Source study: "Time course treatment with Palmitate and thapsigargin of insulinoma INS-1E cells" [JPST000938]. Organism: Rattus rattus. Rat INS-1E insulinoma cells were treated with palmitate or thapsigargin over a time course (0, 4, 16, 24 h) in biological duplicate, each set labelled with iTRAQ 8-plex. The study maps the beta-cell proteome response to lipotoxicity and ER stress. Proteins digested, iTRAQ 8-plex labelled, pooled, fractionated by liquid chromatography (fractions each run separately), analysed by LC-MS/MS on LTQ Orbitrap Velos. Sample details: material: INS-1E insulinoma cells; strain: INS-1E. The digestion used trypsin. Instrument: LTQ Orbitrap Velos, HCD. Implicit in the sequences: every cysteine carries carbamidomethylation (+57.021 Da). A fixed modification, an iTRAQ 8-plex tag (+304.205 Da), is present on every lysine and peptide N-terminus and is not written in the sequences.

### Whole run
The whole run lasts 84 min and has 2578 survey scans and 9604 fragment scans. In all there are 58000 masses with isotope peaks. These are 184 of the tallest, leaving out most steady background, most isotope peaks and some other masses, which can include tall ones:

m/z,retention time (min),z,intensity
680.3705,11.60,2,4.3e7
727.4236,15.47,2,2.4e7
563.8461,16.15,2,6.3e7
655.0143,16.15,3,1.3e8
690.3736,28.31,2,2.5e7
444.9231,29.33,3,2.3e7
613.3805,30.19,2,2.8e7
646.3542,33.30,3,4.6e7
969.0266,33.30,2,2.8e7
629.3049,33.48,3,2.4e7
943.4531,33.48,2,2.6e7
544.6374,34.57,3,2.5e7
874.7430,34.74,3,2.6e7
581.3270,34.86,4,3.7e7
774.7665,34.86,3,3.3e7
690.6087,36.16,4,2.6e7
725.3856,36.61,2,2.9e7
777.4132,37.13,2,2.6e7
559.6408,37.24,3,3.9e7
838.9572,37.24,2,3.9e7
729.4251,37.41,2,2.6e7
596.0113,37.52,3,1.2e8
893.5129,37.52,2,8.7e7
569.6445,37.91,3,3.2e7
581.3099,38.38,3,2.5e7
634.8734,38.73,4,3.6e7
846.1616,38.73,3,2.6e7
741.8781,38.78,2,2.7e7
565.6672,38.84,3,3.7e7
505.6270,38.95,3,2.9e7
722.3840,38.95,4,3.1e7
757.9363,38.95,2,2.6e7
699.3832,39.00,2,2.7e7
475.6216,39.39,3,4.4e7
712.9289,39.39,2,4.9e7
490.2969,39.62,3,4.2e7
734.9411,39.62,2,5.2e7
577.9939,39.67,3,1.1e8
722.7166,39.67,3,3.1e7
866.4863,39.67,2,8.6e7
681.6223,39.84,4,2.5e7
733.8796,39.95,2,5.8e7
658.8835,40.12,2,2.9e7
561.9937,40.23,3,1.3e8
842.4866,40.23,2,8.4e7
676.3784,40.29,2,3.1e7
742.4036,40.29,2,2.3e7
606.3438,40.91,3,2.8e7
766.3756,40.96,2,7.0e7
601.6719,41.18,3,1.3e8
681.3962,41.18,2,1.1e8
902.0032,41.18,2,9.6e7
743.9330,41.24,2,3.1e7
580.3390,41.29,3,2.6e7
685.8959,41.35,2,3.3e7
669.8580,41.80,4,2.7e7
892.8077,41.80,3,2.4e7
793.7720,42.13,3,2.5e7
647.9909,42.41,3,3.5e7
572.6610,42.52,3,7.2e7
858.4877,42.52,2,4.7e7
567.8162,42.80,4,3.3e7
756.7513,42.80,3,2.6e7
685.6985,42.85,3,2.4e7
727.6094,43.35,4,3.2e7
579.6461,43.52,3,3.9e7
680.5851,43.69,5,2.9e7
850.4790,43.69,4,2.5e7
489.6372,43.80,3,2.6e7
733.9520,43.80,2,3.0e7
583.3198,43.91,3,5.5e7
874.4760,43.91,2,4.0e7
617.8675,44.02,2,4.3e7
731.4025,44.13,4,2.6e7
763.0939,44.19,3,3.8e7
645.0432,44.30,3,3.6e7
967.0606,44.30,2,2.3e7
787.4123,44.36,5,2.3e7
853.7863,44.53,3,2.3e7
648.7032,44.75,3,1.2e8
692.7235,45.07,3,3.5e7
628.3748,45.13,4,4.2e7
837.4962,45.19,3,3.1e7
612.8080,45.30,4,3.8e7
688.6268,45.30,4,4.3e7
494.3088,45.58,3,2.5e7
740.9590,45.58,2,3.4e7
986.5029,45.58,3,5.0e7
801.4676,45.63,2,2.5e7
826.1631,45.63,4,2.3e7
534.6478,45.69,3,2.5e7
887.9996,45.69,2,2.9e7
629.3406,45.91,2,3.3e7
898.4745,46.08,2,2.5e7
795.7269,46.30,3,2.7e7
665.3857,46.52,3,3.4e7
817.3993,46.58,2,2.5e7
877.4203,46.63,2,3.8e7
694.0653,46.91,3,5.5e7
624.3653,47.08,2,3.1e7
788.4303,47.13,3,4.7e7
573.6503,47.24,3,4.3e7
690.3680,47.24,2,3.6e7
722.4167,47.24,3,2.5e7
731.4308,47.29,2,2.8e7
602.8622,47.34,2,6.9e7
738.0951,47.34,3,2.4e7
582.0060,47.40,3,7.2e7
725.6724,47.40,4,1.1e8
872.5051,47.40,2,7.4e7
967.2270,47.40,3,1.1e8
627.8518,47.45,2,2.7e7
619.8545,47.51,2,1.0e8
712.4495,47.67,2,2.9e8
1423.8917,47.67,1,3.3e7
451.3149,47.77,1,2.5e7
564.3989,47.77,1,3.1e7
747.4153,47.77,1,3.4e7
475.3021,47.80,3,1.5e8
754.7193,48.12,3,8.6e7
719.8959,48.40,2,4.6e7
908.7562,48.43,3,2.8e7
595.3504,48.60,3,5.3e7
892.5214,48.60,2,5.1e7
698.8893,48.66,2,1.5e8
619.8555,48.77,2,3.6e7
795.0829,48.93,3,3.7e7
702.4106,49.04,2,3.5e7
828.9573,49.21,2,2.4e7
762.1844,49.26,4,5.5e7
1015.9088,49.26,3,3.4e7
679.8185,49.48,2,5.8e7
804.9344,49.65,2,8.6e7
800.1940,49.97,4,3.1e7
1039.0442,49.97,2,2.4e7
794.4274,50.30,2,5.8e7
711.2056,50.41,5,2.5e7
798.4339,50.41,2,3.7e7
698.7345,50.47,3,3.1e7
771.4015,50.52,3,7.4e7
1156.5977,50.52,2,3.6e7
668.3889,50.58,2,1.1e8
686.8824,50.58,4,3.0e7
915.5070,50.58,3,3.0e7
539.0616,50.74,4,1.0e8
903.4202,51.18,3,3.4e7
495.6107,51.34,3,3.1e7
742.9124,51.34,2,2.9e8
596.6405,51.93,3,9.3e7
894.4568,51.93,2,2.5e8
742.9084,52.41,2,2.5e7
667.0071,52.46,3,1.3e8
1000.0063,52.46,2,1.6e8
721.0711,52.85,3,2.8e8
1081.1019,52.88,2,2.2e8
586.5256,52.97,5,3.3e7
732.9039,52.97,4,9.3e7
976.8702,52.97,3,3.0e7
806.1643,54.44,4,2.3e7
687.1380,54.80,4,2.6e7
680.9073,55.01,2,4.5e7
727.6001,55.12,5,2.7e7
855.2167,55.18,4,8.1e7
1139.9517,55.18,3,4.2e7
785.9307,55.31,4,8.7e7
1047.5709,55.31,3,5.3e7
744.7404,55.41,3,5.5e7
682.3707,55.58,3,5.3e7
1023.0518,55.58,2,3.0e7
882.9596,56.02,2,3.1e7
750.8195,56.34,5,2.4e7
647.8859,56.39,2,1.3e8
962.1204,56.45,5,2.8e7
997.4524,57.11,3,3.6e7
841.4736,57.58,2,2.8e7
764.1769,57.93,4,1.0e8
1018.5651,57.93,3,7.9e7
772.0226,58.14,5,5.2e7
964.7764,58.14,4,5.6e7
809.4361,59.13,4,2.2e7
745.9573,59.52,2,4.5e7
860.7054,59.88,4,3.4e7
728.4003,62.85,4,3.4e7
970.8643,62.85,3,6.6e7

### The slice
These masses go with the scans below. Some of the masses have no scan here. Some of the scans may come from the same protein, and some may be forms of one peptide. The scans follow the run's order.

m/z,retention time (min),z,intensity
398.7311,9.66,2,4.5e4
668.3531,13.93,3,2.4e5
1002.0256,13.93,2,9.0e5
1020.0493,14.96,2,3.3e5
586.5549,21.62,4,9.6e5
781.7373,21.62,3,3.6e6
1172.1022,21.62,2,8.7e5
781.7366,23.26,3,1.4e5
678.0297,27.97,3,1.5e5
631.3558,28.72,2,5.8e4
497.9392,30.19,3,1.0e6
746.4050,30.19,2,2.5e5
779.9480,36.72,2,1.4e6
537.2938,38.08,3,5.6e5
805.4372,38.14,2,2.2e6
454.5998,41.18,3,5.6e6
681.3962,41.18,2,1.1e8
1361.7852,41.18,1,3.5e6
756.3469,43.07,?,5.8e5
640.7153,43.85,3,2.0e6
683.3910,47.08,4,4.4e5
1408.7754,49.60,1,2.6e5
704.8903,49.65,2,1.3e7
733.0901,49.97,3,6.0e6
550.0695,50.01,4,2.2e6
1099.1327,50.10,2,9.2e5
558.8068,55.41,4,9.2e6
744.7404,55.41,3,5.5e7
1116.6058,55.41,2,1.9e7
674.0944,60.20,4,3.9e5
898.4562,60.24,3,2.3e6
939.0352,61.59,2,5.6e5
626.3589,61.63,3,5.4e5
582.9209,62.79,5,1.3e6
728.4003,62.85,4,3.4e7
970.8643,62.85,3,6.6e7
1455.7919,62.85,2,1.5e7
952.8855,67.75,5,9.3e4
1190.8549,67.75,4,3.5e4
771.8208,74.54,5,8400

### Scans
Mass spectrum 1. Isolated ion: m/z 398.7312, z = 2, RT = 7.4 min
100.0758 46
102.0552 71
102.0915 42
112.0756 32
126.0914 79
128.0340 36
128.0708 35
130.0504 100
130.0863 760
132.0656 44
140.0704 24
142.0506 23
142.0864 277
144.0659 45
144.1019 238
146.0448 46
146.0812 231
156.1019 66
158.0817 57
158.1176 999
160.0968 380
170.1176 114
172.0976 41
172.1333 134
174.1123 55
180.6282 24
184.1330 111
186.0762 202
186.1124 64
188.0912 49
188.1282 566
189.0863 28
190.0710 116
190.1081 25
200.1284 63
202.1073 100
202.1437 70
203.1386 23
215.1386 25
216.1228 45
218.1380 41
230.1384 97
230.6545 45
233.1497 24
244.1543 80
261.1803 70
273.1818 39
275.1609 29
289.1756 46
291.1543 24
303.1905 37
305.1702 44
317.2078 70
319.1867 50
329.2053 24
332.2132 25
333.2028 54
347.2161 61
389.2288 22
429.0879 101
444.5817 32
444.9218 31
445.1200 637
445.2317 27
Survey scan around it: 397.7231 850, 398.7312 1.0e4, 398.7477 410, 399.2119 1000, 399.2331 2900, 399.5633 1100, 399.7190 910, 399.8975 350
Putative IDs: not identified

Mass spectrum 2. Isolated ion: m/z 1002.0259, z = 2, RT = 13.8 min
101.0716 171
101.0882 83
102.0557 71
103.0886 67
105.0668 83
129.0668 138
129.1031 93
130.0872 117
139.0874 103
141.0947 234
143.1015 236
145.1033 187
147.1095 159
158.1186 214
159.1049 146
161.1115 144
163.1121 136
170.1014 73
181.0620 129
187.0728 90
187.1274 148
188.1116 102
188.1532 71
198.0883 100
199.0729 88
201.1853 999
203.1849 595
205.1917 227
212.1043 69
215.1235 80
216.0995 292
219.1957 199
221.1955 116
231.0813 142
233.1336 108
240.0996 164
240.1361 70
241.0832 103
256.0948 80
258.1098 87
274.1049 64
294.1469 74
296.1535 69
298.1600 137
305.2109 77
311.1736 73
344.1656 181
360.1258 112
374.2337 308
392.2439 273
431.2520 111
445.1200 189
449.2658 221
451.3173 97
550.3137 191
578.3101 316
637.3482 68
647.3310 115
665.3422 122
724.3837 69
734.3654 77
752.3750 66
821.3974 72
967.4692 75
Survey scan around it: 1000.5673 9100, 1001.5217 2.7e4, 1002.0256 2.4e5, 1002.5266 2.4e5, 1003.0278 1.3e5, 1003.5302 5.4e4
Putative IDs:
  SGESSSQLSQEQK [0.99]
From: Protein phosphatase 1 regulatory subunit 21 (Ppp1r21, F1LYZ8, Rattus norvegicus)
Ion assignments:
451.3173  y_1+
392.2439  b_1+
449.2658  b_2+
578.3101  b_3+
665.3422  b_4+
752.3750  b_5+
967.4692  b_7+
431.2520  b_2-H2O+
647.3310  b_4-H2O+
734.3654  b_5-H2O+
821.3974  b_6-H2O+
550.3137  a_3+
637.3482  a_4+
724.3837  a_5+
101.0716  immonium Q
102.0557  immonium E
305.2109  intact tag

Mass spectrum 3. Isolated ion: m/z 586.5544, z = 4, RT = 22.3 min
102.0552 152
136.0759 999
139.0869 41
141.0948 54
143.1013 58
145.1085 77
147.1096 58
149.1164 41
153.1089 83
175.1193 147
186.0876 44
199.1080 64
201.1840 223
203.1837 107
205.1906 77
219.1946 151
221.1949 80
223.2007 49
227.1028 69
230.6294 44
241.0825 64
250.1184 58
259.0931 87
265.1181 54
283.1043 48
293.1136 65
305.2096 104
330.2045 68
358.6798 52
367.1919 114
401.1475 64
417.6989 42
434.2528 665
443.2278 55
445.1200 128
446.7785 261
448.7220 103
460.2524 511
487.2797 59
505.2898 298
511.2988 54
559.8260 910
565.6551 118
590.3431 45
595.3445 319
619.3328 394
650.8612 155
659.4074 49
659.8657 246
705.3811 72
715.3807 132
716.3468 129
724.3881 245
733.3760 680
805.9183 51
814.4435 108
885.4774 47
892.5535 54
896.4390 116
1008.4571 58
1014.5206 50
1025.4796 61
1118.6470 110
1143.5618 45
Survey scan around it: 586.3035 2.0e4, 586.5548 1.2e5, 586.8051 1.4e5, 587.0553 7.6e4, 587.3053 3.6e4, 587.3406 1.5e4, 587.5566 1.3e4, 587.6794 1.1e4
Putative IDs:
  EANNYEEAPEKPTSR [0.99]
From: Secretogranin-3 (Scg3, P47868, Rattus norvegicus)
Ion assignments:
175.1193  y_1+
460.2524  y_4+
230.6294  y_4++
892.5535  y_5+
446.7785  y_5++
511.2988  y_6++
1118.6470  y_7+
559.8260  y_7++
595.3445  y_8++
659.8657  y_9++
724.3881  y_10++
805.9183  y_11++
434.2528  b_1+
505.2898  b_2+
619.3328  b_3+
733.3760  b_4+
896.4390  b_5+
1025.4796  b_6+
443.2278  y_4-NH3+
650.8612  y_9-H2O++
487.2797  b_2-H2O+
716.3468  b_4-NH3+
1008.4571  b_6-NH3+
705.3811  a_4+
186.0876  internal-AN
199.1080  internal-PT
227.1028  internal-PE
241.0825  internal-EE-H2O
259.0931  internal-EE
265.1181  internal-YE-CO
293.1136  internal-YE
659.4074  internal-PEK
102.0552  immonium E
136.0759  immonium Y
305.2096  intact tag

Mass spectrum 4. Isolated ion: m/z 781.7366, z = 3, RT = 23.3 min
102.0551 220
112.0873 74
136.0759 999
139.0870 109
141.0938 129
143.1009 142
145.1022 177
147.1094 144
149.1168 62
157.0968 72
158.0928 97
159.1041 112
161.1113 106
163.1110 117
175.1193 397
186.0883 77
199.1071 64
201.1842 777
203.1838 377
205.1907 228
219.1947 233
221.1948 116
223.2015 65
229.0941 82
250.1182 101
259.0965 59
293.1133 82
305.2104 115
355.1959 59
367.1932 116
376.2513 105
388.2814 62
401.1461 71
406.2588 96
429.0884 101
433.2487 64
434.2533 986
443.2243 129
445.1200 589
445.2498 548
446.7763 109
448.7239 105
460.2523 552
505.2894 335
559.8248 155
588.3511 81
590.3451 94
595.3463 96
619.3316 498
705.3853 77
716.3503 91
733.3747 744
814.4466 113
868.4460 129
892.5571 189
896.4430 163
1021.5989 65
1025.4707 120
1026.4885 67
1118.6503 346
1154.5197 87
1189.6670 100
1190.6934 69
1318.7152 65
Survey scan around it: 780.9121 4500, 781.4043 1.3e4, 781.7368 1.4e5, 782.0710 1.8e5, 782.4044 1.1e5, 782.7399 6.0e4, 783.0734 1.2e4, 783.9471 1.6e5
Same neutral mass as scan 3, at another charge. The peaks in common include scan 3's b_6+, y_1+, y_4+, y_5+, y_5++, y_7+, y_7++ and y_8++.
Putative IDs:
  EANNYEEAPEKPTSR [0.99]
From: Secretogranin-3 (Scg3, P47868, Rattus norvegicus)
Ion assignments:
175.1193  y_1+
460.2523  y_4+
892.5571  y_5+
446.7763  y_5++
1021.5989  y_6+
1118.6503  y_7+
559.8248  y_7++
1189.6670  y_8+
595.3463  y_8++
1318.7152  y_9+
434.2533  b_1+
505.2894  b_2+
619.3316  b_3+
733.3747  b_4+
896.4430  b_5+
1025.4707  b_6+
1154.5197  b_7+
158.0928  y_1-NH3+
443.2243  y_4-NH3+
716.3503  b_4-NH3+
406.2588  a_1+
705.3853  a_4+
868.4460  a_5+
186.0883  internal-AN
199.1071  internal-PT
229.0941  internal-NN
293.1133  internal-YE
102.0551  immonium E
112.0873  immonium R-NH3
136.0759  immonium Y
305.2104  intact tag
1026.4885  b_6+ isotope

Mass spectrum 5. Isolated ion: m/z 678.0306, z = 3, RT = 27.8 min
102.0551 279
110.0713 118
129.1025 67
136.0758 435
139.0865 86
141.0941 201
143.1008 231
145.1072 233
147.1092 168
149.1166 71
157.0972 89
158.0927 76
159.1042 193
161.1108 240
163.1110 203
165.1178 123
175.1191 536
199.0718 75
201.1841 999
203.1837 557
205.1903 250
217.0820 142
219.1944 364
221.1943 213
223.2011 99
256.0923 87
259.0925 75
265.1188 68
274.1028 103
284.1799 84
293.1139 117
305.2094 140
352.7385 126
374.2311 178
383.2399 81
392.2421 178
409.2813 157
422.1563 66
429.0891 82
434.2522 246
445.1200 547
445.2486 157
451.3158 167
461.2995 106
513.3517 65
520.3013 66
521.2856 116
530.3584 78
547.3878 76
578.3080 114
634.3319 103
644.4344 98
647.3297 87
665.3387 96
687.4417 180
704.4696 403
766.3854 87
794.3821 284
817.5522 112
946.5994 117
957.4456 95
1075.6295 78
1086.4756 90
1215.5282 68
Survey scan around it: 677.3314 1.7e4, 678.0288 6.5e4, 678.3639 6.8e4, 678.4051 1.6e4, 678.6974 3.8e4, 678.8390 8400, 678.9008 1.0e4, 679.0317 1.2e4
Putative IDs:
  SEGSEYEEIPKR [0.65]
  SEGSEYEELPKR [0.30]
Mass alone cannot separate the I and L versions.
From: Protein PRRC2A (Prrc2a, Q6MG48, Rattus norvegicus)
Ion assignments, taking the likeliest candidate:
175.1191  y_1+
704.4696  y_3+
352.7385  y_3++
817.5522  y_4+
409.2813  y_4++
946.5994  y_5+
1075.6295  y_6+
392.2421  b_1+
521.2856  b_2+
578.3080  b_3+
665.3387  b_4+
794.3821  b_5+
957.4456  b_6+
1086.4756  b_7+
1215.5282  b_8+
158.0927  y_1-NH3+
687.4417  y_3-NH3+
647.3297  b_4-H2O+
766.3854  a_5+
256.0923  internal-EGS-H2O
274.1028  internal-EGS
422.1563  internal-EYE
102.0551  immonium E
136.0758  immonium Y
305.2094  intact tag

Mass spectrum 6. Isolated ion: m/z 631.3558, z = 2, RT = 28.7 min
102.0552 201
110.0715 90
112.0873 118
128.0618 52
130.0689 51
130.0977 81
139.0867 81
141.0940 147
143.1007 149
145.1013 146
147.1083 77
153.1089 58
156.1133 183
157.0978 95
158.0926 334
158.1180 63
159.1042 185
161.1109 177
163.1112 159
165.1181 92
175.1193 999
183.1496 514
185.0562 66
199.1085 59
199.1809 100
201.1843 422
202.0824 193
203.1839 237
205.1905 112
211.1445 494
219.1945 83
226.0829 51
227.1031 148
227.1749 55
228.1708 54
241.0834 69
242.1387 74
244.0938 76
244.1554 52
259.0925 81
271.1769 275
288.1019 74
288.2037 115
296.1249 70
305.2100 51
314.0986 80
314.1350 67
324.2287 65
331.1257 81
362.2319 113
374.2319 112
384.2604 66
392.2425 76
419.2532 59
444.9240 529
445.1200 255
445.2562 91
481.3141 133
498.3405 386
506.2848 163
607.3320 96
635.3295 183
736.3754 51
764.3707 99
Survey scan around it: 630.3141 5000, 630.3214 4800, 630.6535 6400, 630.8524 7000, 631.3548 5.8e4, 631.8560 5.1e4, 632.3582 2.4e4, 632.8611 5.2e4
Putative IDs:
  SNEEPLLR [0.95]
From: ribonucleoside-diphosphate reductase (Rrm2b, D4ADQ1, Rattus norvegicus)
Ion assignments:
175.1193  y_1+
288.2037  y_2+
498.3405  y_4+
392.2425  b_1+
506.2848  b_2+
635.3295  b_3+
764.3707  b_4+
158.0926  y_1-NH3+
271.1769  y_2-NH3+
384.2604  y_3-NH3+
481.3141  y_4-NH3+
607.3320  a_3+
736.3754  a_4+
324.2287  internal-PLL
102.0552  immonium E
112.0873  immonium R-NH3
305.2100  intact tag

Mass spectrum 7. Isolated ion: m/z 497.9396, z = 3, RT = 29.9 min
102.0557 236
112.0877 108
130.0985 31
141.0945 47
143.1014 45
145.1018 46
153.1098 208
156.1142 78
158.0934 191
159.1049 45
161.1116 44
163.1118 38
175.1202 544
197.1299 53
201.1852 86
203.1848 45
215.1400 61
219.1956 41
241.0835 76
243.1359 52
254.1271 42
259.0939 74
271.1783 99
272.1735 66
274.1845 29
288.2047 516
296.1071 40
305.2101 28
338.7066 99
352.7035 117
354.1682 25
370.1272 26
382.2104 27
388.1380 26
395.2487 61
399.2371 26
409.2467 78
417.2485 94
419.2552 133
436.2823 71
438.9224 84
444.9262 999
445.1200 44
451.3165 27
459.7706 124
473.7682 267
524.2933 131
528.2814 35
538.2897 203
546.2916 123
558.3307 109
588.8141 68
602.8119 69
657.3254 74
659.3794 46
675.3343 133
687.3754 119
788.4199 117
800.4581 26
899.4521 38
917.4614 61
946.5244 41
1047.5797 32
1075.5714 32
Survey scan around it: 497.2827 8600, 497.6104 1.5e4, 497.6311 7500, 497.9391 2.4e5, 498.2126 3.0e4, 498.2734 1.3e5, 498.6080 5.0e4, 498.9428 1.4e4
Putative IDs:
  NRELEEELR [0.99]
From: C-Jun-amino-terminal kinase-interacting protein 4 (Spag9, A0A0G2K6E8, Rattus norvegicus)
Ion assignments:
175.1202  y_1+
288.2047  y_2+
417.2485  y_3+
546.2916  y_4+
675.3343  y_5+
788.4199  y_6+
917.4614  y_7+
419.2552  b_1+
352.7035  b_3++
409.2467  b_4++
946.5244  b_5+
473.7682  b_5++
1075.5714  b_6+
538.2897  b_6++
602.8119  b_7++
158.0934  y_1-NH3+
271.1783  y_2-NH3+
399.2371  y_3-H2O+
528.2814  y_4-H2O+
657.3254  y_5-H2O+
899.4521  y_7-H2O+
558.3307  b_2-NH3+
687.3754  b_3-NH3+
800.4581  b_4-NH3+
1047.5797  a_6+
215.1400  internal-EL-CO
241.0835  internal-EE-H2O
243.1359  internal-EL
259.0939  internal-EE
370.1272  internal-EEE-H2O
388.1380  internal-EEE
102.0557  immonium E
112.0877  immonium R-NH3
305.2101  intact tag

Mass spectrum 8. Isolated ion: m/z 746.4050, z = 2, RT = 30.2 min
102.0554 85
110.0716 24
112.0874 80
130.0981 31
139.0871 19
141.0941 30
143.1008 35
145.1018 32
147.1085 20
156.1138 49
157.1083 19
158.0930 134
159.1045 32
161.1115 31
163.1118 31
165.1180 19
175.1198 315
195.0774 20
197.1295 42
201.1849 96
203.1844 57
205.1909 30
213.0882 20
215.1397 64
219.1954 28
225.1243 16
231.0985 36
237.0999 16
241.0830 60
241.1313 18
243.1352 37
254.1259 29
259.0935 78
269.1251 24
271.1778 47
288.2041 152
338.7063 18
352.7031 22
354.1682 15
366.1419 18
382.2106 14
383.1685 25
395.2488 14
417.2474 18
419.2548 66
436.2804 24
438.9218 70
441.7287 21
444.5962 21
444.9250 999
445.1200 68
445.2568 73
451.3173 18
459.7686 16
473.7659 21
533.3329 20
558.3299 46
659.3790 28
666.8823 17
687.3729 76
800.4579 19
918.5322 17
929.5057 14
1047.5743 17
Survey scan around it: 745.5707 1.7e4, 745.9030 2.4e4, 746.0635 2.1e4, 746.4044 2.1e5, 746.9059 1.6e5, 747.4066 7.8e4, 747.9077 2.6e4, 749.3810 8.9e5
Same neutral mass as scan 7, in a different charge state and at about the same time. Shared peaks include scan 7's b_1+, b_5++, y_1+, y_2+ and y_3+.
Putative IDs:
  NRELEEELR [0.99]
From: C-Jun-amino-terminal kinase-interacting protein 4 (Spag9, A0A0G2K6E8, Rattus norvegicus)
Ion assignments:
175.1198  y_1+
288.2041  y_2+
417.2474  y_3+
419.2548  b_1+
473.7659  b_5++
157.1083  y_1-H2O+
158.0930  y_1-NH3+
271.1778  y_2-NH3+
558.3299  b_2-NH3+
687.3729  b_3-NH3+
800.4579  b_4-NH3+
929.5057  b_5-NH3+
102.0554  immonium E
112.0874  immonium R-NH3

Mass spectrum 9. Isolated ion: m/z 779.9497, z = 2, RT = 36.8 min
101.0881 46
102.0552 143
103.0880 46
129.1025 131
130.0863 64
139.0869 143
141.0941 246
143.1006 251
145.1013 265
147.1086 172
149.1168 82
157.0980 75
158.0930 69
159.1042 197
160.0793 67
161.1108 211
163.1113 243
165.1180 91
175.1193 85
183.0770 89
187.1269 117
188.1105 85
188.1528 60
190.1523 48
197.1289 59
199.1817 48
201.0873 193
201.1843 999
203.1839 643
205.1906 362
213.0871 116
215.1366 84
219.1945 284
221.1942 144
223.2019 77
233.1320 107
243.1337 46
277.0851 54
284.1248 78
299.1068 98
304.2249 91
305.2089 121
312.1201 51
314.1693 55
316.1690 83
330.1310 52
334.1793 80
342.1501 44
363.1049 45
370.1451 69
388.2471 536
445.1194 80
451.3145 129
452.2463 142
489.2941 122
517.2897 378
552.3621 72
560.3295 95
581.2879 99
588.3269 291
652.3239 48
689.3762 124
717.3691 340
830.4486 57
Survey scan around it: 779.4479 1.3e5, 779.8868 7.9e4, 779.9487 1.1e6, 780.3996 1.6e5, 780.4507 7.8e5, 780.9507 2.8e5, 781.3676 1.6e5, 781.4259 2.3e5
Putative IDs: unidentified

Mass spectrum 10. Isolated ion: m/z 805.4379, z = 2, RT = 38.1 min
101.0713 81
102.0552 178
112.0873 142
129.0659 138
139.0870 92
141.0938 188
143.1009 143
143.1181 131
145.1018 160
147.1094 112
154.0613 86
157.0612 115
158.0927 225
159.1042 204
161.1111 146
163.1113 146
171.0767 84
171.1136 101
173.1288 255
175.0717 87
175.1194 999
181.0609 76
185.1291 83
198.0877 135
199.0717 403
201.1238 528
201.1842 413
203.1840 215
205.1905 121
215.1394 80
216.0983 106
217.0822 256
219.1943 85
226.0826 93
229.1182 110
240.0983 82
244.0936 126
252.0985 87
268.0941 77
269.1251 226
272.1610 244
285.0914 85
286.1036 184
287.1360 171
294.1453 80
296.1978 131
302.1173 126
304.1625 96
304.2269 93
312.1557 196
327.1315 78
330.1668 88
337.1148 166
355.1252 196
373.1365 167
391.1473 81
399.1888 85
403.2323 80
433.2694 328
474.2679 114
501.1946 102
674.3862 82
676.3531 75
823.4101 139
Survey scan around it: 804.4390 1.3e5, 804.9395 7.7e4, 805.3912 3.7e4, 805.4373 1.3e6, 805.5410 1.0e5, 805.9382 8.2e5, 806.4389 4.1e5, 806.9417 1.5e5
Putative IDs:
  QSSSEISLAVER [0.99]
From: Protein PRRC2A (Prrc2a, Q6MG48, Rattus norvegicus)
Ion assignments:
175.1194  y_1+
304.1625  y_2+
403.2323  y_3+
474.2679  y_4+
674.3862  y_6+
433.2694  b_1+
823.4101  b_5+
158.0927  y_1-NH3+
287.1360  y_2-NH3+
676.3531  b_4-H2O+
272.1610  internal-SLA
312.1557  internal-SEI-H2O
330.1668  internal-SEI
391.1473  internal-SSSE
101.0713  immonium Q
102.0552  immonium E
112.0873  immonium R-NH3

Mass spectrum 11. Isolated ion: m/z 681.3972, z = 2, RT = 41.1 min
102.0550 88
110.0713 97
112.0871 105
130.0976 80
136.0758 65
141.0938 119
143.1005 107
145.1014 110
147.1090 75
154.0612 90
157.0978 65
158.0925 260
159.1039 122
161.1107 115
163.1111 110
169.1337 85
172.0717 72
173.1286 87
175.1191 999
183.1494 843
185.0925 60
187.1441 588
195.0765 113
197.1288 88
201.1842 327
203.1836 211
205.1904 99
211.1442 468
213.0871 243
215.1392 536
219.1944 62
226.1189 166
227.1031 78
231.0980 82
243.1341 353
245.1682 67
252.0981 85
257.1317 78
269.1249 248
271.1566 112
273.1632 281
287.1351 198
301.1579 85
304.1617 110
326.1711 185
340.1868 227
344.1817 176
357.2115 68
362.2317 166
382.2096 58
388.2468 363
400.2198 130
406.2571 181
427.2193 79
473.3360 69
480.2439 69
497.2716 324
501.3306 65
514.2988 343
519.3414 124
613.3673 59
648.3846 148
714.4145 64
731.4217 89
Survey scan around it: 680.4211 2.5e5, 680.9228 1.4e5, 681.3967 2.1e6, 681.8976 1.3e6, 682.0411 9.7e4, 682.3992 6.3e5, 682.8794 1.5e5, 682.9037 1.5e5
Putative IDs:
  TLETVPLER [0.99]
From: Heterogeneous nuclear ribonucleoproteins A2/B1 (Hnrnpa2b1, A7VJC2, Rattus norvegicus)
Ion assignments:
175.1191  y_1+
304.1617  y_2+
514.2988  y_4+
613.3673  y_5+
714.4145  y_6+
406.2571  b_1+
519.3414  b_2+
648.3846  b_3+
158.0925  y_1-NH3+
287.1351  y_2-NH3+
400.2198  y_3-NH3+
497.2716  y_4-NH3+
501.3306  b_2-H2O+
731.4217  b_4-H2O+
326.1711  internal-LET-H2O
340.1868  internal-PLE
344.1817  internal-LET
427.2193  internal-ETVP
102.0550  immonium E
112.0871  immonium R-NH3

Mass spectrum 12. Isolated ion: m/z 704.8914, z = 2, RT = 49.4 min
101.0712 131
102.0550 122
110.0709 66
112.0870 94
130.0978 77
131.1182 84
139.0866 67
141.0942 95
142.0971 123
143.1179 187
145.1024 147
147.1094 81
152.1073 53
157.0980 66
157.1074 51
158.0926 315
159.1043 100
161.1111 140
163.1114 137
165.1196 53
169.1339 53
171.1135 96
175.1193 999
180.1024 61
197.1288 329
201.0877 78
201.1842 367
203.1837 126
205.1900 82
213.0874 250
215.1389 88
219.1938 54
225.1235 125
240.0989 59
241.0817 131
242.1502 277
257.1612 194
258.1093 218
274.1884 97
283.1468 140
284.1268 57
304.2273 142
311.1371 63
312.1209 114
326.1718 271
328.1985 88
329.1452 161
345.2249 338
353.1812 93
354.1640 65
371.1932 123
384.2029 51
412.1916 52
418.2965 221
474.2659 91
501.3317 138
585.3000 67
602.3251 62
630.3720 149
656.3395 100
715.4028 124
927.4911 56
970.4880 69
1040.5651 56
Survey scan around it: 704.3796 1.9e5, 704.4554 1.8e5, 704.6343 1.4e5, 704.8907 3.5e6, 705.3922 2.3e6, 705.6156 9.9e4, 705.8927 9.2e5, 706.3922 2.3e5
Putative IDs:
  LM[+15.9949]ELQEAVR [0.99]
From: C-Jun-amino-terminal kinase-interacting protein 4 (Spag9, A0A0G2K6E8, Rattus norvegicus)
Ion assignments:
175.1193  y_1+
274.1884  y_2+
345.2249  y_3+
474.2659  y_4+
602.3251  y_5+
715.4028  y_6+
418.2965  b_1+
157.1074  y_1-H2O+
158.0926  y_1-NH3+
257.1612  y_2-NH3+
328.1985  y_3-NH3+
585.3000  y_5-NH3+
927.4911  y_8-CH4SO+
501.3317  b_2-CH4SO+
630.3720  b_3-CH4SO+
311.1371  internal-QEA-H2O
329.1452  internal-QEA
353.1812  internal-ELQ-H2O
371.1932  internal-ELQ
101.0712  immonium Q
102.0550  immonium E
112.0870  immonium R-NH3

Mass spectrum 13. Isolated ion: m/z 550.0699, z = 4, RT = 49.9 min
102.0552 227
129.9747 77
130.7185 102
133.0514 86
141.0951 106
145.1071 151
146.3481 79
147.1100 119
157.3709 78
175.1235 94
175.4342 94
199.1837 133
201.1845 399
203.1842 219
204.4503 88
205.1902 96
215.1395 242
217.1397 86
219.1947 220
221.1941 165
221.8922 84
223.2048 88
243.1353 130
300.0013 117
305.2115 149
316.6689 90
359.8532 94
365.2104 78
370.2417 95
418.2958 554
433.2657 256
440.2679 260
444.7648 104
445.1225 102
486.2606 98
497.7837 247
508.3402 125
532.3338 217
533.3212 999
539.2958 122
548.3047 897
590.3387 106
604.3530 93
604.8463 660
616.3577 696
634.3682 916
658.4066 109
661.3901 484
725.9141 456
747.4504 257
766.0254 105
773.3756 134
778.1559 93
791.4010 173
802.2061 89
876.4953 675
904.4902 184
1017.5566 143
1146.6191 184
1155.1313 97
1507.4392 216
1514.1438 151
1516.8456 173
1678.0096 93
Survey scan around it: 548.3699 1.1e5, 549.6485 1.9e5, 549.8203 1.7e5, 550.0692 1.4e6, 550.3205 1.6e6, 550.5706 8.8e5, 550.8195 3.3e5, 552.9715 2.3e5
Putative IDs:
  IDTIEIITDRQSGK [0.99]
From: Heterogeneous nuclear ribonucleoproteins A2/B1 (Hnrnpa2b1, A7VJC2, Rattus norvegicus)
Ion assignments:
508.3402  y_2+
440.2679  y_5++
497.7837  y_6++
548.3047  y_7++
604.8463  y_8++
661.3901  y_9++
725.9141  y_10++
418.2958  b_1+
533.3212  b_2+
634.3682  b_3+
747.4504  b_4+
876.4953  b_5+
539.2958  y_7-H2O++
616.3577  b_3-H2O+
215.1395  internal-TI
243.1353  internal-IE
486.2606  internal-ITDR
102.0552  immonium E
305.2115  intact tag

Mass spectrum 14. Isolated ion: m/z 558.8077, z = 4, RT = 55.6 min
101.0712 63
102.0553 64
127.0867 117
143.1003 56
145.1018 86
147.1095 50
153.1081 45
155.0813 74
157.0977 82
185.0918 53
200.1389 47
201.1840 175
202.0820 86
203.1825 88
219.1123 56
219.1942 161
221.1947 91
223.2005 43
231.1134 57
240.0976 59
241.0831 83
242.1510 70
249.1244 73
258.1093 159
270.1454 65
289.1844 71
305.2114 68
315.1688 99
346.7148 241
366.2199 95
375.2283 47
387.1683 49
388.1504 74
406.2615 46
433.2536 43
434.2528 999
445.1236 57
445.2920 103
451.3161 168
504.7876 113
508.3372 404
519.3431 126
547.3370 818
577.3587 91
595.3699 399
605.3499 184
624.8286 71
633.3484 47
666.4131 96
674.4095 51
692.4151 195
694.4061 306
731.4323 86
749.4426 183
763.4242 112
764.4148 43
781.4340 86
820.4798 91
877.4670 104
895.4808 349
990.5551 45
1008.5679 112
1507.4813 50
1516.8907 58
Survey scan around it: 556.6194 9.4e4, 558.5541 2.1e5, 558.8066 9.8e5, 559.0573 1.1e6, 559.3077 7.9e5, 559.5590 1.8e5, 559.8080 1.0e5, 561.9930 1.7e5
Putative IDs:
  ELFSNLQEFAGPSGK [0.99]
From: Thiol methyltransferase 1A (Tmt1a, Q3KRE2, Rattus norvegicus)
Ion assignments:
451.3161  y_1+
508.3372  y_2+
595.3699  y_3+
692.4151  y_4+
346.7148  y_4++
749.4426  y_5+
375.2283  y_5++
820.4798  y_6+
434.2528  b_1+
547.3370  b_2+
694.4061  b_3+
781.4340  b_4+
895.4808  b_5+
1008.5679  b_6+
577.3587  y_3-H2O+
289.1844  y_3-H2O++
674.4095  y_4-H2O+
731.4323  y_5-H2O+
366.2199  y_5-H2O++
763.4242  b_4-H2O+
877.4670  b_5-H2O+
990.5551  b_6-H2O+
406.2615  a_1+
519.3431  a_2+
666.4131  a_3+
127.0867  internal-GP-CO
155.0813  internal-GP
157.0977  internal-PS-CO
185.0918  internal-PS
202.0820  internal-SN
219.1123  internal-FA
240.0976  internal-QE-H2O
242.1510  internal-LQ
258.1093  internal-QE
315.1688  internal-SNL
101.0712  immonium Q
102.0553  immonium E
305.2114  intact tag
764.4148  b_4-H2O+ isotope

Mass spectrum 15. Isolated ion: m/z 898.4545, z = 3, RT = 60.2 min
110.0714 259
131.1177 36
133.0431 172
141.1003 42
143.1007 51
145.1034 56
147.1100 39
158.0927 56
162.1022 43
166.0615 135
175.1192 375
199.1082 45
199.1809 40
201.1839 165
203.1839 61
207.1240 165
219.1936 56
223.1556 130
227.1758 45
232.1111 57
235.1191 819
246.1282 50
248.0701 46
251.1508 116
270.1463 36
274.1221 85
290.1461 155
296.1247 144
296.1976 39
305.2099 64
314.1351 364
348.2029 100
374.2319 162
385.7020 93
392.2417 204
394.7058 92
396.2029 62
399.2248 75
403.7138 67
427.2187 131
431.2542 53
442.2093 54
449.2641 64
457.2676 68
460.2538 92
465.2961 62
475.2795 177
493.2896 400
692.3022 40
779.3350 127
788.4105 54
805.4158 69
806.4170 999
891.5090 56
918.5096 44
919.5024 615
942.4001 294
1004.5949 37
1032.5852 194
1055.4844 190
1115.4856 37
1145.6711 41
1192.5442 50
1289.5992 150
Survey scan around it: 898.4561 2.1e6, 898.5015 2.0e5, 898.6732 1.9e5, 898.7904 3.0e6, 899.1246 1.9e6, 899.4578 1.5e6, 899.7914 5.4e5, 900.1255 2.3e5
Putative IDs:
  STPTDLILCVPHLYSCLEDR [0.99]
From: Cytoskeleton-associated protein 5 (Ckap5, A0A8I6ALB1, Rattus norvegicus)
Ion assignments:
175.1192  y_1+
290.1461  y_2+
692.3022  y_5+
779.3350  y_6+
942.4001  y_7+
1055.4844  y_8+
1192.5442  y_9+
1289.5992  y_10+
392.2417  b_1+
493.2896  b_2+
806.4170  b_5+
919.5024  b_6+
1032.5852  b_7+
1145.6711  b_8+
158.0927  y_1-NH3+
475.2795  b_2-H2O+
788.4105  b_5-H2O+
465.2961  a_2+
891.5090  a_6+
1004.5949  a_7+
199.1082  internal-TP
199.1809  internal-LI-CO
207.1240  internal-PH-CO
223.1556  internal-HL-CO
227.1758  internal-LI
235.1191  internal-PH
246.1282  internal-LC-CO
248.0701  internal-SC
251.1508  internal-HL
274.1221  internal-LC
296.1247  internal-PTD-H2O
314.1351  internal-PTD
348.2029  internal-PHL
427.2187  internal-PTDL
110.0714  immonium H
133.0431  immonium C(cam)
305.2099  intact tag

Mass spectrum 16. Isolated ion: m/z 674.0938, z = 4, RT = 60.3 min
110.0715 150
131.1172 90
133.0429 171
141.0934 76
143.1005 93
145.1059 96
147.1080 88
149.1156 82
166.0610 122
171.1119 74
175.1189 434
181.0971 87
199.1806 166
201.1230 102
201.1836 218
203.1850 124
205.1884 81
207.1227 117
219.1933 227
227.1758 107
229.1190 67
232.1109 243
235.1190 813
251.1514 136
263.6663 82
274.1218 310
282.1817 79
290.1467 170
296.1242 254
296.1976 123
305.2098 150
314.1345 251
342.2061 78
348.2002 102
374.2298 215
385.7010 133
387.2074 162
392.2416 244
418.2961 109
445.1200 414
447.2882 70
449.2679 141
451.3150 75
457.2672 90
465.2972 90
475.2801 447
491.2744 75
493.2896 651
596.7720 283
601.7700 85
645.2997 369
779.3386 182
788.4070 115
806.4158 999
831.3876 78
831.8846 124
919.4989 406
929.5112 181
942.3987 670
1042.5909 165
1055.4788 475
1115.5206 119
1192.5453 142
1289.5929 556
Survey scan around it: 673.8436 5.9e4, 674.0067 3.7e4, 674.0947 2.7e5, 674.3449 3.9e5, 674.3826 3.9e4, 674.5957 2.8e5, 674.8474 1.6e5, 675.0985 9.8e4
Same neutral mass as scan 15, at another charge and at about the same time. The peaks in common include that scan's b_6+, y_1+, y_2+, y_6+, y_7+, y_8+, y_9+ and y_10+.
Putative IDs:
  STPTDLILCVPHLYSCLEDR [0.99]
From: Cytoskeleton-associated protein 5 (Ckap5, A0A8I6ALB1, Rattus norvegicus)
Ion assignments:
175.1189  y_1+
290.1467  y_2+
779.3386  y_6+
942.3987  y_7+
1055.4788  y_8+
1192.5453  y_9+
596.7720  y_9++
1289.5929  y_10+
645.2997  y_10++
831.3876  y_13++
392.2416  b_1+
493.2896  b_2+
806.4158  b_5+
919.4989  b_6+
475.2801  b_2-H2O+
788.4070  b_5-H2O+
465.2972  a_2+
199.1806  internal-LI-CO
201.1230  internal-DL-CO
207.1227  internal-PH-CO
227.1758  internal-LI
229.1190  internal-DL
235.1190  internal-PH
251.1514  internal-HL
274.1218  internal-LC
296.1242  internal-PTD-H2O
314.1345  internal-PTD
342.2061  internal-DLI
348.2002  internal-PHL
387.2074  internal-ILC
110.0715  immonium H
133.0429  immonium C(cam)
305.2098  intact tag
831.8846  y_13++ isotope

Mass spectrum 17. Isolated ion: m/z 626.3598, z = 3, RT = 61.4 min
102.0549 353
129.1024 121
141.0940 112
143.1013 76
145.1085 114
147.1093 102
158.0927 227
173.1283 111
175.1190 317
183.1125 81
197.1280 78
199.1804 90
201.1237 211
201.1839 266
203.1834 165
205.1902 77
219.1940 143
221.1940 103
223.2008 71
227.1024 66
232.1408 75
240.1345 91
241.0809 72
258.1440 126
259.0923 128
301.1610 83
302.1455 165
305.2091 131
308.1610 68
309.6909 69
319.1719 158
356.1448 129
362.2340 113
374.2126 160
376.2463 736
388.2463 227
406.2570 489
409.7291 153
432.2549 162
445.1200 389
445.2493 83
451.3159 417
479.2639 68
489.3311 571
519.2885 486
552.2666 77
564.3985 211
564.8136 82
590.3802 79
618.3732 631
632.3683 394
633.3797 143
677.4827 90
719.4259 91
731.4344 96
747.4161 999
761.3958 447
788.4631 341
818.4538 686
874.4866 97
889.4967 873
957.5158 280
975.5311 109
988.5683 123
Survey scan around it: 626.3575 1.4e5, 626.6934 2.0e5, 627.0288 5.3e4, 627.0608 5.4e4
Putative IDs:
  ALEEAAVTGVLSLSGR [0.99]
From: Leucine rich repeats and calponin homology domain containing 3 (Lrch3, D3ZWD1, Rattus norvegicus)
Ion assignments:
175.1190  y_1+
232.1408  y_2+
319.1719  y_3+
432.2549  y_4+
519.2885  y_5+
632.3683  y_6+
731.4344  y_7+
788.4631  y_8+
445.2493  y_9++
376.2463  b_1+
489.3311  b_2+
618.3732  b_3+
747.4161  b_4+
818.4538  b_5+
889.4967  b_6+
988.5683  b_7+
158.0927  y_1-NH3+
301.1610  y_3-H2O+
302.1455  y_3-NH3+
590.3802  a_3+
719.4259  a_4+
173.1283  internal-VT-CO
183.1125  internal-VT-H2O
201.1237  internal-VT
240.1345  internal-VTG-H2O
241.0809  internal-EE-H2O
258.1440  internal-VTG
259.0923  internal-EE
102.0549  immonium E
305.2091  intact tag
633.3797  y_6+ isotope

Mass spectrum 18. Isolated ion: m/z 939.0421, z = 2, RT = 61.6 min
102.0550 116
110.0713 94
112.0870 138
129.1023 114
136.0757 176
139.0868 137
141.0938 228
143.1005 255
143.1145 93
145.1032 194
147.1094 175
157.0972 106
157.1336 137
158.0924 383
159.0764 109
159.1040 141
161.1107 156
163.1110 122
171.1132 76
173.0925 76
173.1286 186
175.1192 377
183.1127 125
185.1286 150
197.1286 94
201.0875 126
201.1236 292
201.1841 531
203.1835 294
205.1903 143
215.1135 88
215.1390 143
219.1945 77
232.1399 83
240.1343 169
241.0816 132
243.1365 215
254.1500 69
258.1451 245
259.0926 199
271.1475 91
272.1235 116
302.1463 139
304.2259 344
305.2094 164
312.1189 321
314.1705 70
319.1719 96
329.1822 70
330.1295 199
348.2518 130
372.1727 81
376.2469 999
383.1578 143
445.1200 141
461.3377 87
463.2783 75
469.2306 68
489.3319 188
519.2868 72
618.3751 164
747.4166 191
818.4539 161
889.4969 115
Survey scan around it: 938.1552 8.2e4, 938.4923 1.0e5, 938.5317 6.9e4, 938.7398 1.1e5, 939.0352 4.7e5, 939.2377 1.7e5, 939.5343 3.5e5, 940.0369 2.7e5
The same neutral mass as scan 17, in a different charge state and at about the same time. The peaks in common include that scan's b_3+, b_4+, b_5+, b_6+, y_1+, y_2+, y_3+ and y_5+.
Putative IDs:
  ALEEAAVTGVLSLSGR [0.90]
From: Leucine rich repeats and calponin homology domain containing 3 (Lrch3, D3ZWD1, Rattus norvegicus)
Ion assignments:
175.1192  y_1+
232.1399  y_2+
319.1719  y_3+
519.2868  y_5+
376.2469  b_1+
489.3319  b_2+
618.3751  b_3+
747.4166  b_4+
818.4539  b_5+
889.4969  b_6+
158.0924  y_1-NH3+
215.1135  y_2-NH3+
302.1463  y_3-NH3+
348.2518  a_1+
461.3377  a_2+
240.1343  internal-VTG-H2O
258.1451  internal-VTG
272.1235  internal-EAA
312.1189  internal-EEA-H2O
329.1822  internal-AVTG
330.1295  internal-EEA
372.1727  internal-LEE
102.0550  immonium E
112.0870  immonium R-NH3
305.2094  intact tag

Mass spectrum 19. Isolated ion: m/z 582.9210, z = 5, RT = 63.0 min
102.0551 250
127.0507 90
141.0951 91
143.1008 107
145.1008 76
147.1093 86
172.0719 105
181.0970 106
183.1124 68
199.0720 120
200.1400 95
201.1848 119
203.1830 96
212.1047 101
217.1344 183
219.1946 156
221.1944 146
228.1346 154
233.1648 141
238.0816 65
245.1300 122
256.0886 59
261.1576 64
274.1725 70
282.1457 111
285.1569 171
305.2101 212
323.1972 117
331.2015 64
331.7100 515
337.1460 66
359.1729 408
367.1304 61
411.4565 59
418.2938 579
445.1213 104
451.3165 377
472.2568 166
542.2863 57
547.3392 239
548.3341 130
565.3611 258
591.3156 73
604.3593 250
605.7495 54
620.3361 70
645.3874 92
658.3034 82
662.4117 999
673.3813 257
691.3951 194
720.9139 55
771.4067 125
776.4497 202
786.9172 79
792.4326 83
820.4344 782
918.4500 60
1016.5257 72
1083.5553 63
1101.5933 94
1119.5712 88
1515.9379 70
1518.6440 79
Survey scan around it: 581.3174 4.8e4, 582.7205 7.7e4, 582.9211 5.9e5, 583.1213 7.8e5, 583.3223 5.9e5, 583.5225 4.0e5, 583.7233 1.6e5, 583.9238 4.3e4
Putative IDs:
  IEGSEPTTPFNLFIGNLNPNK [0.99]
From: Nucleolin (Ncl, P13383, Rattus norvegicus)
Ion assignments:
451.3165  y_1+
565.3611  y_2+
662.4117  y_3+
331.7100  y_3++
776.4497  y_4+
418.2938  b_1+
547.3392  b_2+
604.3593  b_3+
691.3951  b_4+
820.4344  b_5+
1119.5712  b_8+
548.3341  y_2-NH3+
645.3874  y_3-NH3+
323.1972  y_3-NH3++
673.3813  b_4-H2O+
792.4326  a_5+
172.0719  internal-GN
200.1400  internal-NL-CO
212.1047  internal-NP
217.1344  internal-PF-CO
228.1346  internal-NL
233.1648  internal-LF-CO
245.1300  internal-PF
261.1576  internal-LF
285.1569  internal-IGN
359.1729  internal-PFN
472.2568  internal-PFNL
102.0551  immonium E
305.2101  intact tag

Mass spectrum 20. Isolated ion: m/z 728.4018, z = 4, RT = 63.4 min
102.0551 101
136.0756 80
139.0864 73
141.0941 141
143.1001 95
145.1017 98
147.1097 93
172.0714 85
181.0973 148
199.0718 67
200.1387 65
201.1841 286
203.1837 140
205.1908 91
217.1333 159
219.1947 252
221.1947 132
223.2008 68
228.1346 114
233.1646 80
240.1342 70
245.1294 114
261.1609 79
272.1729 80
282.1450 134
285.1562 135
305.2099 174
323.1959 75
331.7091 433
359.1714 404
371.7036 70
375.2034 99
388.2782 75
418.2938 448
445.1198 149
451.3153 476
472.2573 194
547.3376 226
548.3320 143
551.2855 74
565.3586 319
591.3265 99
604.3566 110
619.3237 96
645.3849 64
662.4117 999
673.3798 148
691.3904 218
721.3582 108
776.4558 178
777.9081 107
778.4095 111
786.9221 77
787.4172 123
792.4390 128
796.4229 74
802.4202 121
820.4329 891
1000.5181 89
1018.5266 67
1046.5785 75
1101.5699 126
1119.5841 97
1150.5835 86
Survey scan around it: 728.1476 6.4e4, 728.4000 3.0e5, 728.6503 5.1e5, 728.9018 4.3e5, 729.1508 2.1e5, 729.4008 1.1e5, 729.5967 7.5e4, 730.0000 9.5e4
The same neutral mass as scan 19, in a different charge state and at about the same time. Recurring here: scan 19's b_4+, b_5+, b_8+, y_1+, y_2+, y_3+, y_3++ and y_4+.
Putative IDs:
  IEGSEPTTPFNLFIGNLNPNK [0.99]
From: Nucleolin (Ncl, P13383, Rattus norvegicus)
Ion assignments:
451.3153  y_1+
565.3586  y_2+
662.4117  y_3+
331.7091  y_3++
776.4558  y_4+
418.2938  b_1+
547.3376  b_2+
604.3566  b_3+
691.3904  b_4+
820.4329  b_5+
1018.5266  b_7+
1119.5841  b_8+
548.3320  y_2-NH3+
645.3849  y_3-NH3+
323.1959  y_3-NH3++
673.3798  b_4-H2O+
802.4202  b_5-H2O+
1000.5181  b_7-H2O+
1101.5699  b_8-H2O+
792.4390  a_5+
172.0714  internal-GN
200.1387  internal-NL-CO
217.1333  internal-PF-CO
228.1346  internal-NL
233.1646  internal-LF-CO
245.1294  internal-PF
261.1609  internal-LF
285.1562  internal-IGN
359.1714  internal-PFN
375.2034  internal-FNL
472.2573  internal-PFNL
619.3237  internal-PFNLF
102.0551  immonium E
305.2099  intact tag

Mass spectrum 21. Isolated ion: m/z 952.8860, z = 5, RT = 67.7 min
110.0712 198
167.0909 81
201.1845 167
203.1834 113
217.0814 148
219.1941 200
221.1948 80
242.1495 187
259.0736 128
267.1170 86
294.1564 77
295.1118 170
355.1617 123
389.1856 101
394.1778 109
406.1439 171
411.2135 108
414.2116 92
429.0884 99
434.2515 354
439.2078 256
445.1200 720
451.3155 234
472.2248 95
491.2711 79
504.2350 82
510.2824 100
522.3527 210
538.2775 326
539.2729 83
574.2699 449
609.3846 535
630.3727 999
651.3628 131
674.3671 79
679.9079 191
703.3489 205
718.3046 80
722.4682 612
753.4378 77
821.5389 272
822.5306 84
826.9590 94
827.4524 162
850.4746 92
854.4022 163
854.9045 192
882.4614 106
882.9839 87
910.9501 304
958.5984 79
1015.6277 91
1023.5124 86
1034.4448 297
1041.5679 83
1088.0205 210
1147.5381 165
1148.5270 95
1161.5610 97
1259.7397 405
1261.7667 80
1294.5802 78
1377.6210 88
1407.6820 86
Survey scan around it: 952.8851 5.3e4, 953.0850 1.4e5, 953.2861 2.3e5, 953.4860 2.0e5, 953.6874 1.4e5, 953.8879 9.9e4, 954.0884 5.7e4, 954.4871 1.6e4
Putative IDs:
  EGPDGCNIFIYHLPQEFTDSEILQM[+15.9949]FVPFGHVISAK [0.99]
From: CUGBP Elav-like family member 3 (Celf3, A0A8I6AGJ7, Rattus norvegicus)
Ion assignments:
451.3155  y_1+
522.3527  y_2+
609.3846  y_3+
722.4682  y_4+
821.5389  y_5+
958.5984  y_6+
1015.6277  y_7+
1259.7397  y_9+
630.3727  y_9++
679.9079  y_10++
753.4378  y_11++
826.9590  y_12++
434.2515  b_1+
491.2711  b_2+
703.3489  b_4+
1034.4448  b_7+
1147.5381  b_8+
1294.5802  b_9+
1407.6820  b_10+
854.4022  b_12++
910.9501  b_13++
1023.5124  b_15++
1088.0205  b_16++
1161.5610  b_17++
1377.6210  b_21++
882.4614  y_13-NH3++
217.0814  internal-TD
242.1495  internal-LQ
267.1170  internal-M[+15.9949]F-CO
294.1564  internal-GHV
295.1118  internal-M[+15.9949]F
355.1617  internal-PQE
389.1856  internal-LQM[+15.9949]
394.1778  internal-M[+15.9949]FV
414.2116  internal-IYH
439.2078  internal-PFGH
538.2775  internal-PFGHV
651.3628  internal-PFGHVI
718.3046  internal-PQEFTD
110.0712  immonium H
539.2729  internal-PFGHV isotope
822.5306  y_5+ isotope
827.4524  y_12++ isotope
854.9045  b_12++ isotope
1148.5270  b_8+ isotope

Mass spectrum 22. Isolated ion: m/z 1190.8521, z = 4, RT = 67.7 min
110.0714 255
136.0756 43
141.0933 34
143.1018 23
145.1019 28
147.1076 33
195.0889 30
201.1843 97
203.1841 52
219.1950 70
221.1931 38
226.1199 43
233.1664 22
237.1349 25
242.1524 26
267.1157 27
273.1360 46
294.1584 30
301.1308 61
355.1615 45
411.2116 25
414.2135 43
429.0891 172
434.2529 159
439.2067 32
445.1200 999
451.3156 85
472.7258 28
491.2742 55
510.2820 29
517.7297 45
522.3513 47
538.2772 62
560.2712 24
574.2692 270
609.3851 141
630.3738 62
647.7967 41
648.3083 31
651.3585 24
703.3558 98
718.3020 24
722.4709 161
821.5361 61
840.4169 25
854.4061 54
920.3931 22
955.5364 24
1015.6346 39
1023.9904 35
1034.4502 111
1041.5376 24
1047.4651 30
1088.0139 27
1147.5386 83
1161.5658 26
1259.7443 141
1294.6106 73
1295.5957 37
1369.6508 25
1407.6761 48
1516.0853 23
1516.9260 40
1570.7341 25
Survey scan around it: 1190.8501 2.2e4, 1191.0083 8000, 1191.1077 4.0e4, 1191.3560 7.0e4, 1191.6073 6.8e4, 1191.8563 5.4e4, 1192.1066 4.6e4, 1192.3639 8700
The same neutral mass as scan 21, in a different charge state and at about the same time. Recurring here: scan 21's y_1+, y_2+, y_3+, y_4+, y_5+, y_7+, y_9+ and y_9++.
Putative IDs:
  EGPDGCNIFIYHLPQEFTDSEILQM[+15.9949]FVPFGHVISAK [0.99]
From: CUGBP Elav-like family member 3 (Celf3, A0A8I6AGJ7, Rattus norvegicus)
Ion assignments:
451.3156  y_1+
522.3513  y_2+
609.3851  y_3+
722.4709  y_4+
821.5361  y_5+
1015.6346  y_7+
1259.7443  y_9+
630.3738  y_9++
434.2529  b_1+
491.2742  b_2+
703.3558  b_4+
920.3931  b_6+
1034.4502  b_7+
1147.5386  b_8+
1294.6106  b_9+
1407.6761  b_10+
1570.7341  b_11+
854.4061  b_12++
1088.0139  b_16++
1161.5658  b_17++
294.1584  internal-GHV
355.1615  internal-PQE
414.2135  internal-IYH
439.2067  internal-PFGH
538.2772  internal-PFGHV
651.3585  internal-PFGHVI
718.3020  internal-PQEFTD
110.0714  immonium H
136.0756  immonium Y
1295.5957  b_9+ isotope

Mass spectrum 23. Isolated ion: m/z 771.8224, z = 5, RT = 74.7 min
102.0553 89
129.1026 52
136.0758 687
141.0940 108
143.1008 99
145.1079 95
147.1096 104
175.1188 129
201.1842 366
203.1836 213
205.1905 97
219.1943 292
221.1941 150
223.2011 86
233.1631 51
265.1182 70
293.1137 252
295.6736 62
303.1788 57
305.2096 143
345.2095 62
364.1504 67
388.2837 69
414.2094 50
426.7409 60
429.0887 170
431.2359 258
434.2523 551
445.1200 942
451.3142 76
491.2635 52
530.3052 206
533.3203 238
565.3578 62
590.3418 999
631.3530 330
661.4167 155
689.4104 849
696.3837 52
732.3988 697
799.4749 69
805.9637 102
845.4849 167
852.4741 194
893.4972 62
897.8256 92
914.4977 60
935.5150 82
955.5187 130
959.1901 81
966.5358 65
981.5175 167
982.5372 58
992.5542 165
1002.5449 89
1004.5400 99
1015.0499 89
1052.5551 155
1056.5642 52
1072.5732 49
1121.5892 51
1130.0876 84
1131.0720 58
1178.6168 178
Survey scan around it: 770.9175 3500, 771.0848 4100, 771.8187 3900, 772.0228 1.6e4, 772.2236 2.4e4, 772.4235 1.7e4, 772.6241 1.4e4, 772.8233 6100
Putative IDs: no confident match

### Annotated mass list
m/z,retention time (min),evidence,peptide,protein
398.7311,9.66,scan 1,no label,-
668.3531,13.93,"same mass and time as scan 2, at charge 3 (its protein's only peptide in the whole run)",SGESSSQLSQEQK,Ppp1r21 (rests on one peptide)
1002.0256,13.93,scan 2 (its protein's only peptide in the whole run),SGESSSQLSQEQK,Ppp1r21 (rests on one peptide)
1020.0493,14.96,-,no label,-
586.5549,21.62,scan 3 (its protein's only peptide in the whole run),EANNYEEAPEKPTSR,Scg3 (rests on one peptide)
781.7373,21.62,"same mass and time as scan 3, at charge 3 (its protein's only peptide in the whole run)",EANNYEEAPEKPTSR,Scg3 (rests on one peptide)
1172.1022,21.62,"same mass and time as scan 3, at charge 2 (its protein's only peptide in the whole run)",EANNYEEAPEKPTSR,Scg3 (rests on one peptide)
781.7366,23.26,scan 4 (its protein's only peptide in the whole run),EANNYEEAPEKPTSR,Scg3 (rests on one peptide)
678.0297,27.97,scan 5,SEGSEYEEIPKR (I or L uncertain),Prrc2a
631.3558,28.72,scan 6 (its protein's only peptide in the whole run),SNEEPLLR,Rrm2b (rests on one peptide)
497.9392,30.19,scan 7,NRELEEELR,Spag9
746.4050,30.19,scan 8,NRELEEELR,Spag9
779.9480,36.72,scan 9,no label,-
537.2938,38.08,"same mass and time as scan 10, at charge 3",QSSSEISLAVER,Prrc2a
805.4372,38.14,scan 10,QSSSEISLAVER,Prrc2a
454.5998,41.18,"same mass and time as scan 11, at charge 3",TLETVPLER,Hnrnpa2b1
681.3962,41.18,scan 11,TLETVPLER,Hnrnpa2b1
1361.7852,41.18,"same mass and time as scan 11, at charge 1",TLETVPLER,Hnrnpa2b1
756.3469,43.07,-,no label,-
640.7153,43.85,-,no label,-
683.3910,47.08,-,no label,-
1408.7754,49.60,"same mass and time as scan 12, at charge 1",LM[+15.9949]ELQEAVR,Spag9
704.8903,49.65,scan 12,LM[+15.9949]ELQEAVR,Spag9
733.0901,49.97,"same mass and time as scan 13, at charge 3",IDTIEIITDRQSGK,Hnrnpa2b1
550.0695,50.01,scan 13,IDTIEIITDRQSGK,Hnrnpa2b1
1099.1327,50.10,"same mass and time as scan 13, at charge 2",IDTIEIITDRQSGK,Hnrnpa2b1
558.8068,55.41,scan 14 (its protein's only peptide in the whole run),ELFSNLQEFAGPSGK,Tmt1a (rests on one peptide)
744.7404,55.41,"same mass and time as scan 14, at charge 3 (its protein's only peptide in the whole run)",ELFSNLQEFAGPSGK,Tmt1a (rests on one peptide)
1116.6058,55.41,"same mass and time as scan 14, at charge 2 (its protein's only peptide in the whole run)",ELFSNLQEFAGPSGK,Tmt1a (rests on one peptide)
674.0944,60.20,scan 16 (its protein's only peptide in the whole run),STPTDLILCVPHLYSCLEDR,Ckap5 (rests on one peptide)
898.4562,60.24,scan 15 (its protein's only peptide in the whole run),STPTDLILCVPHLYSCLEDR,Ckap5 (rests on one peptide)
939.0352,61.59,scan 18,ALEEAAVTGVLSLSGR,Lrch3
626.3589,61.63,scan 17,ALEEAAVTGVLSLSGR,Lrch3
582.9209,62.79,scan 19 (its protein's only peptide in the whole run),IEGSEPTTPFNLFIGNLNPNK,Ncl (rests on one peptide)
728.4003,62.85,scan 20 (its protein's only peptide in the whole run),IEGSEPTTPFNLFIGNLNPNK,Ncl (rests on one peptide)
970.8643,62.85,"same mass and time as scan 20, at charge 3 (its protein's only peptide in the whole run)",IEGSEPTTPFNLFIGNLNPNK,Ncl (rests on one peptide)
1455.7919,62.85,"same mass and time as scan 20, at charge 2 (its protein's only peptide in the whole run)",IEGSEPTTPFNLFIGNLNPNK,Ncl (rests on one peptide)
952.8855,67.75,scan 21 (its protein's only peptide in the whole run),EGPDGCNIFIYHLPQEFTDSEILQM[+15.9949]FVPFGHVISAK,Celf3 (rests on one peptide)
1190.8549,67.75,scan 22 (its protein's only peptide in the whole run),EGPDGCNIFIYHLPQEFTDSEILQM[+15.9949]FVPFGHVISAK,Celf3 (rests on one peptide)
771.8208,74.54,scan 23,no label,-

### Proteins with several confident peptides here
- Scans 5 and 10: 2 peptides of Protein PRRC2A (Prrc2a, Q6MG48, Rattus norvegicus). These scans cover residues 454-465 and 1092-1103 of its 2161 residues.
- Scans 7, 8 and 12: 2 peptides of C-Jun-amino-terminal kinase-interacting protein 4 (Spag9, A0A0G2K6E8, Rattus norvegicus). These scans cover residues 470-478 and 526-534 of its 1352 residues.
- Scans 11 and 13: 2 peptides of Heterogeneous nuclear ribonucleoproteins A2/B1 (Hnrnpa2b1, A7VJC2, Rattus norvegicus). These scans cover residues 4-12 and 138-151 of its 353 residues.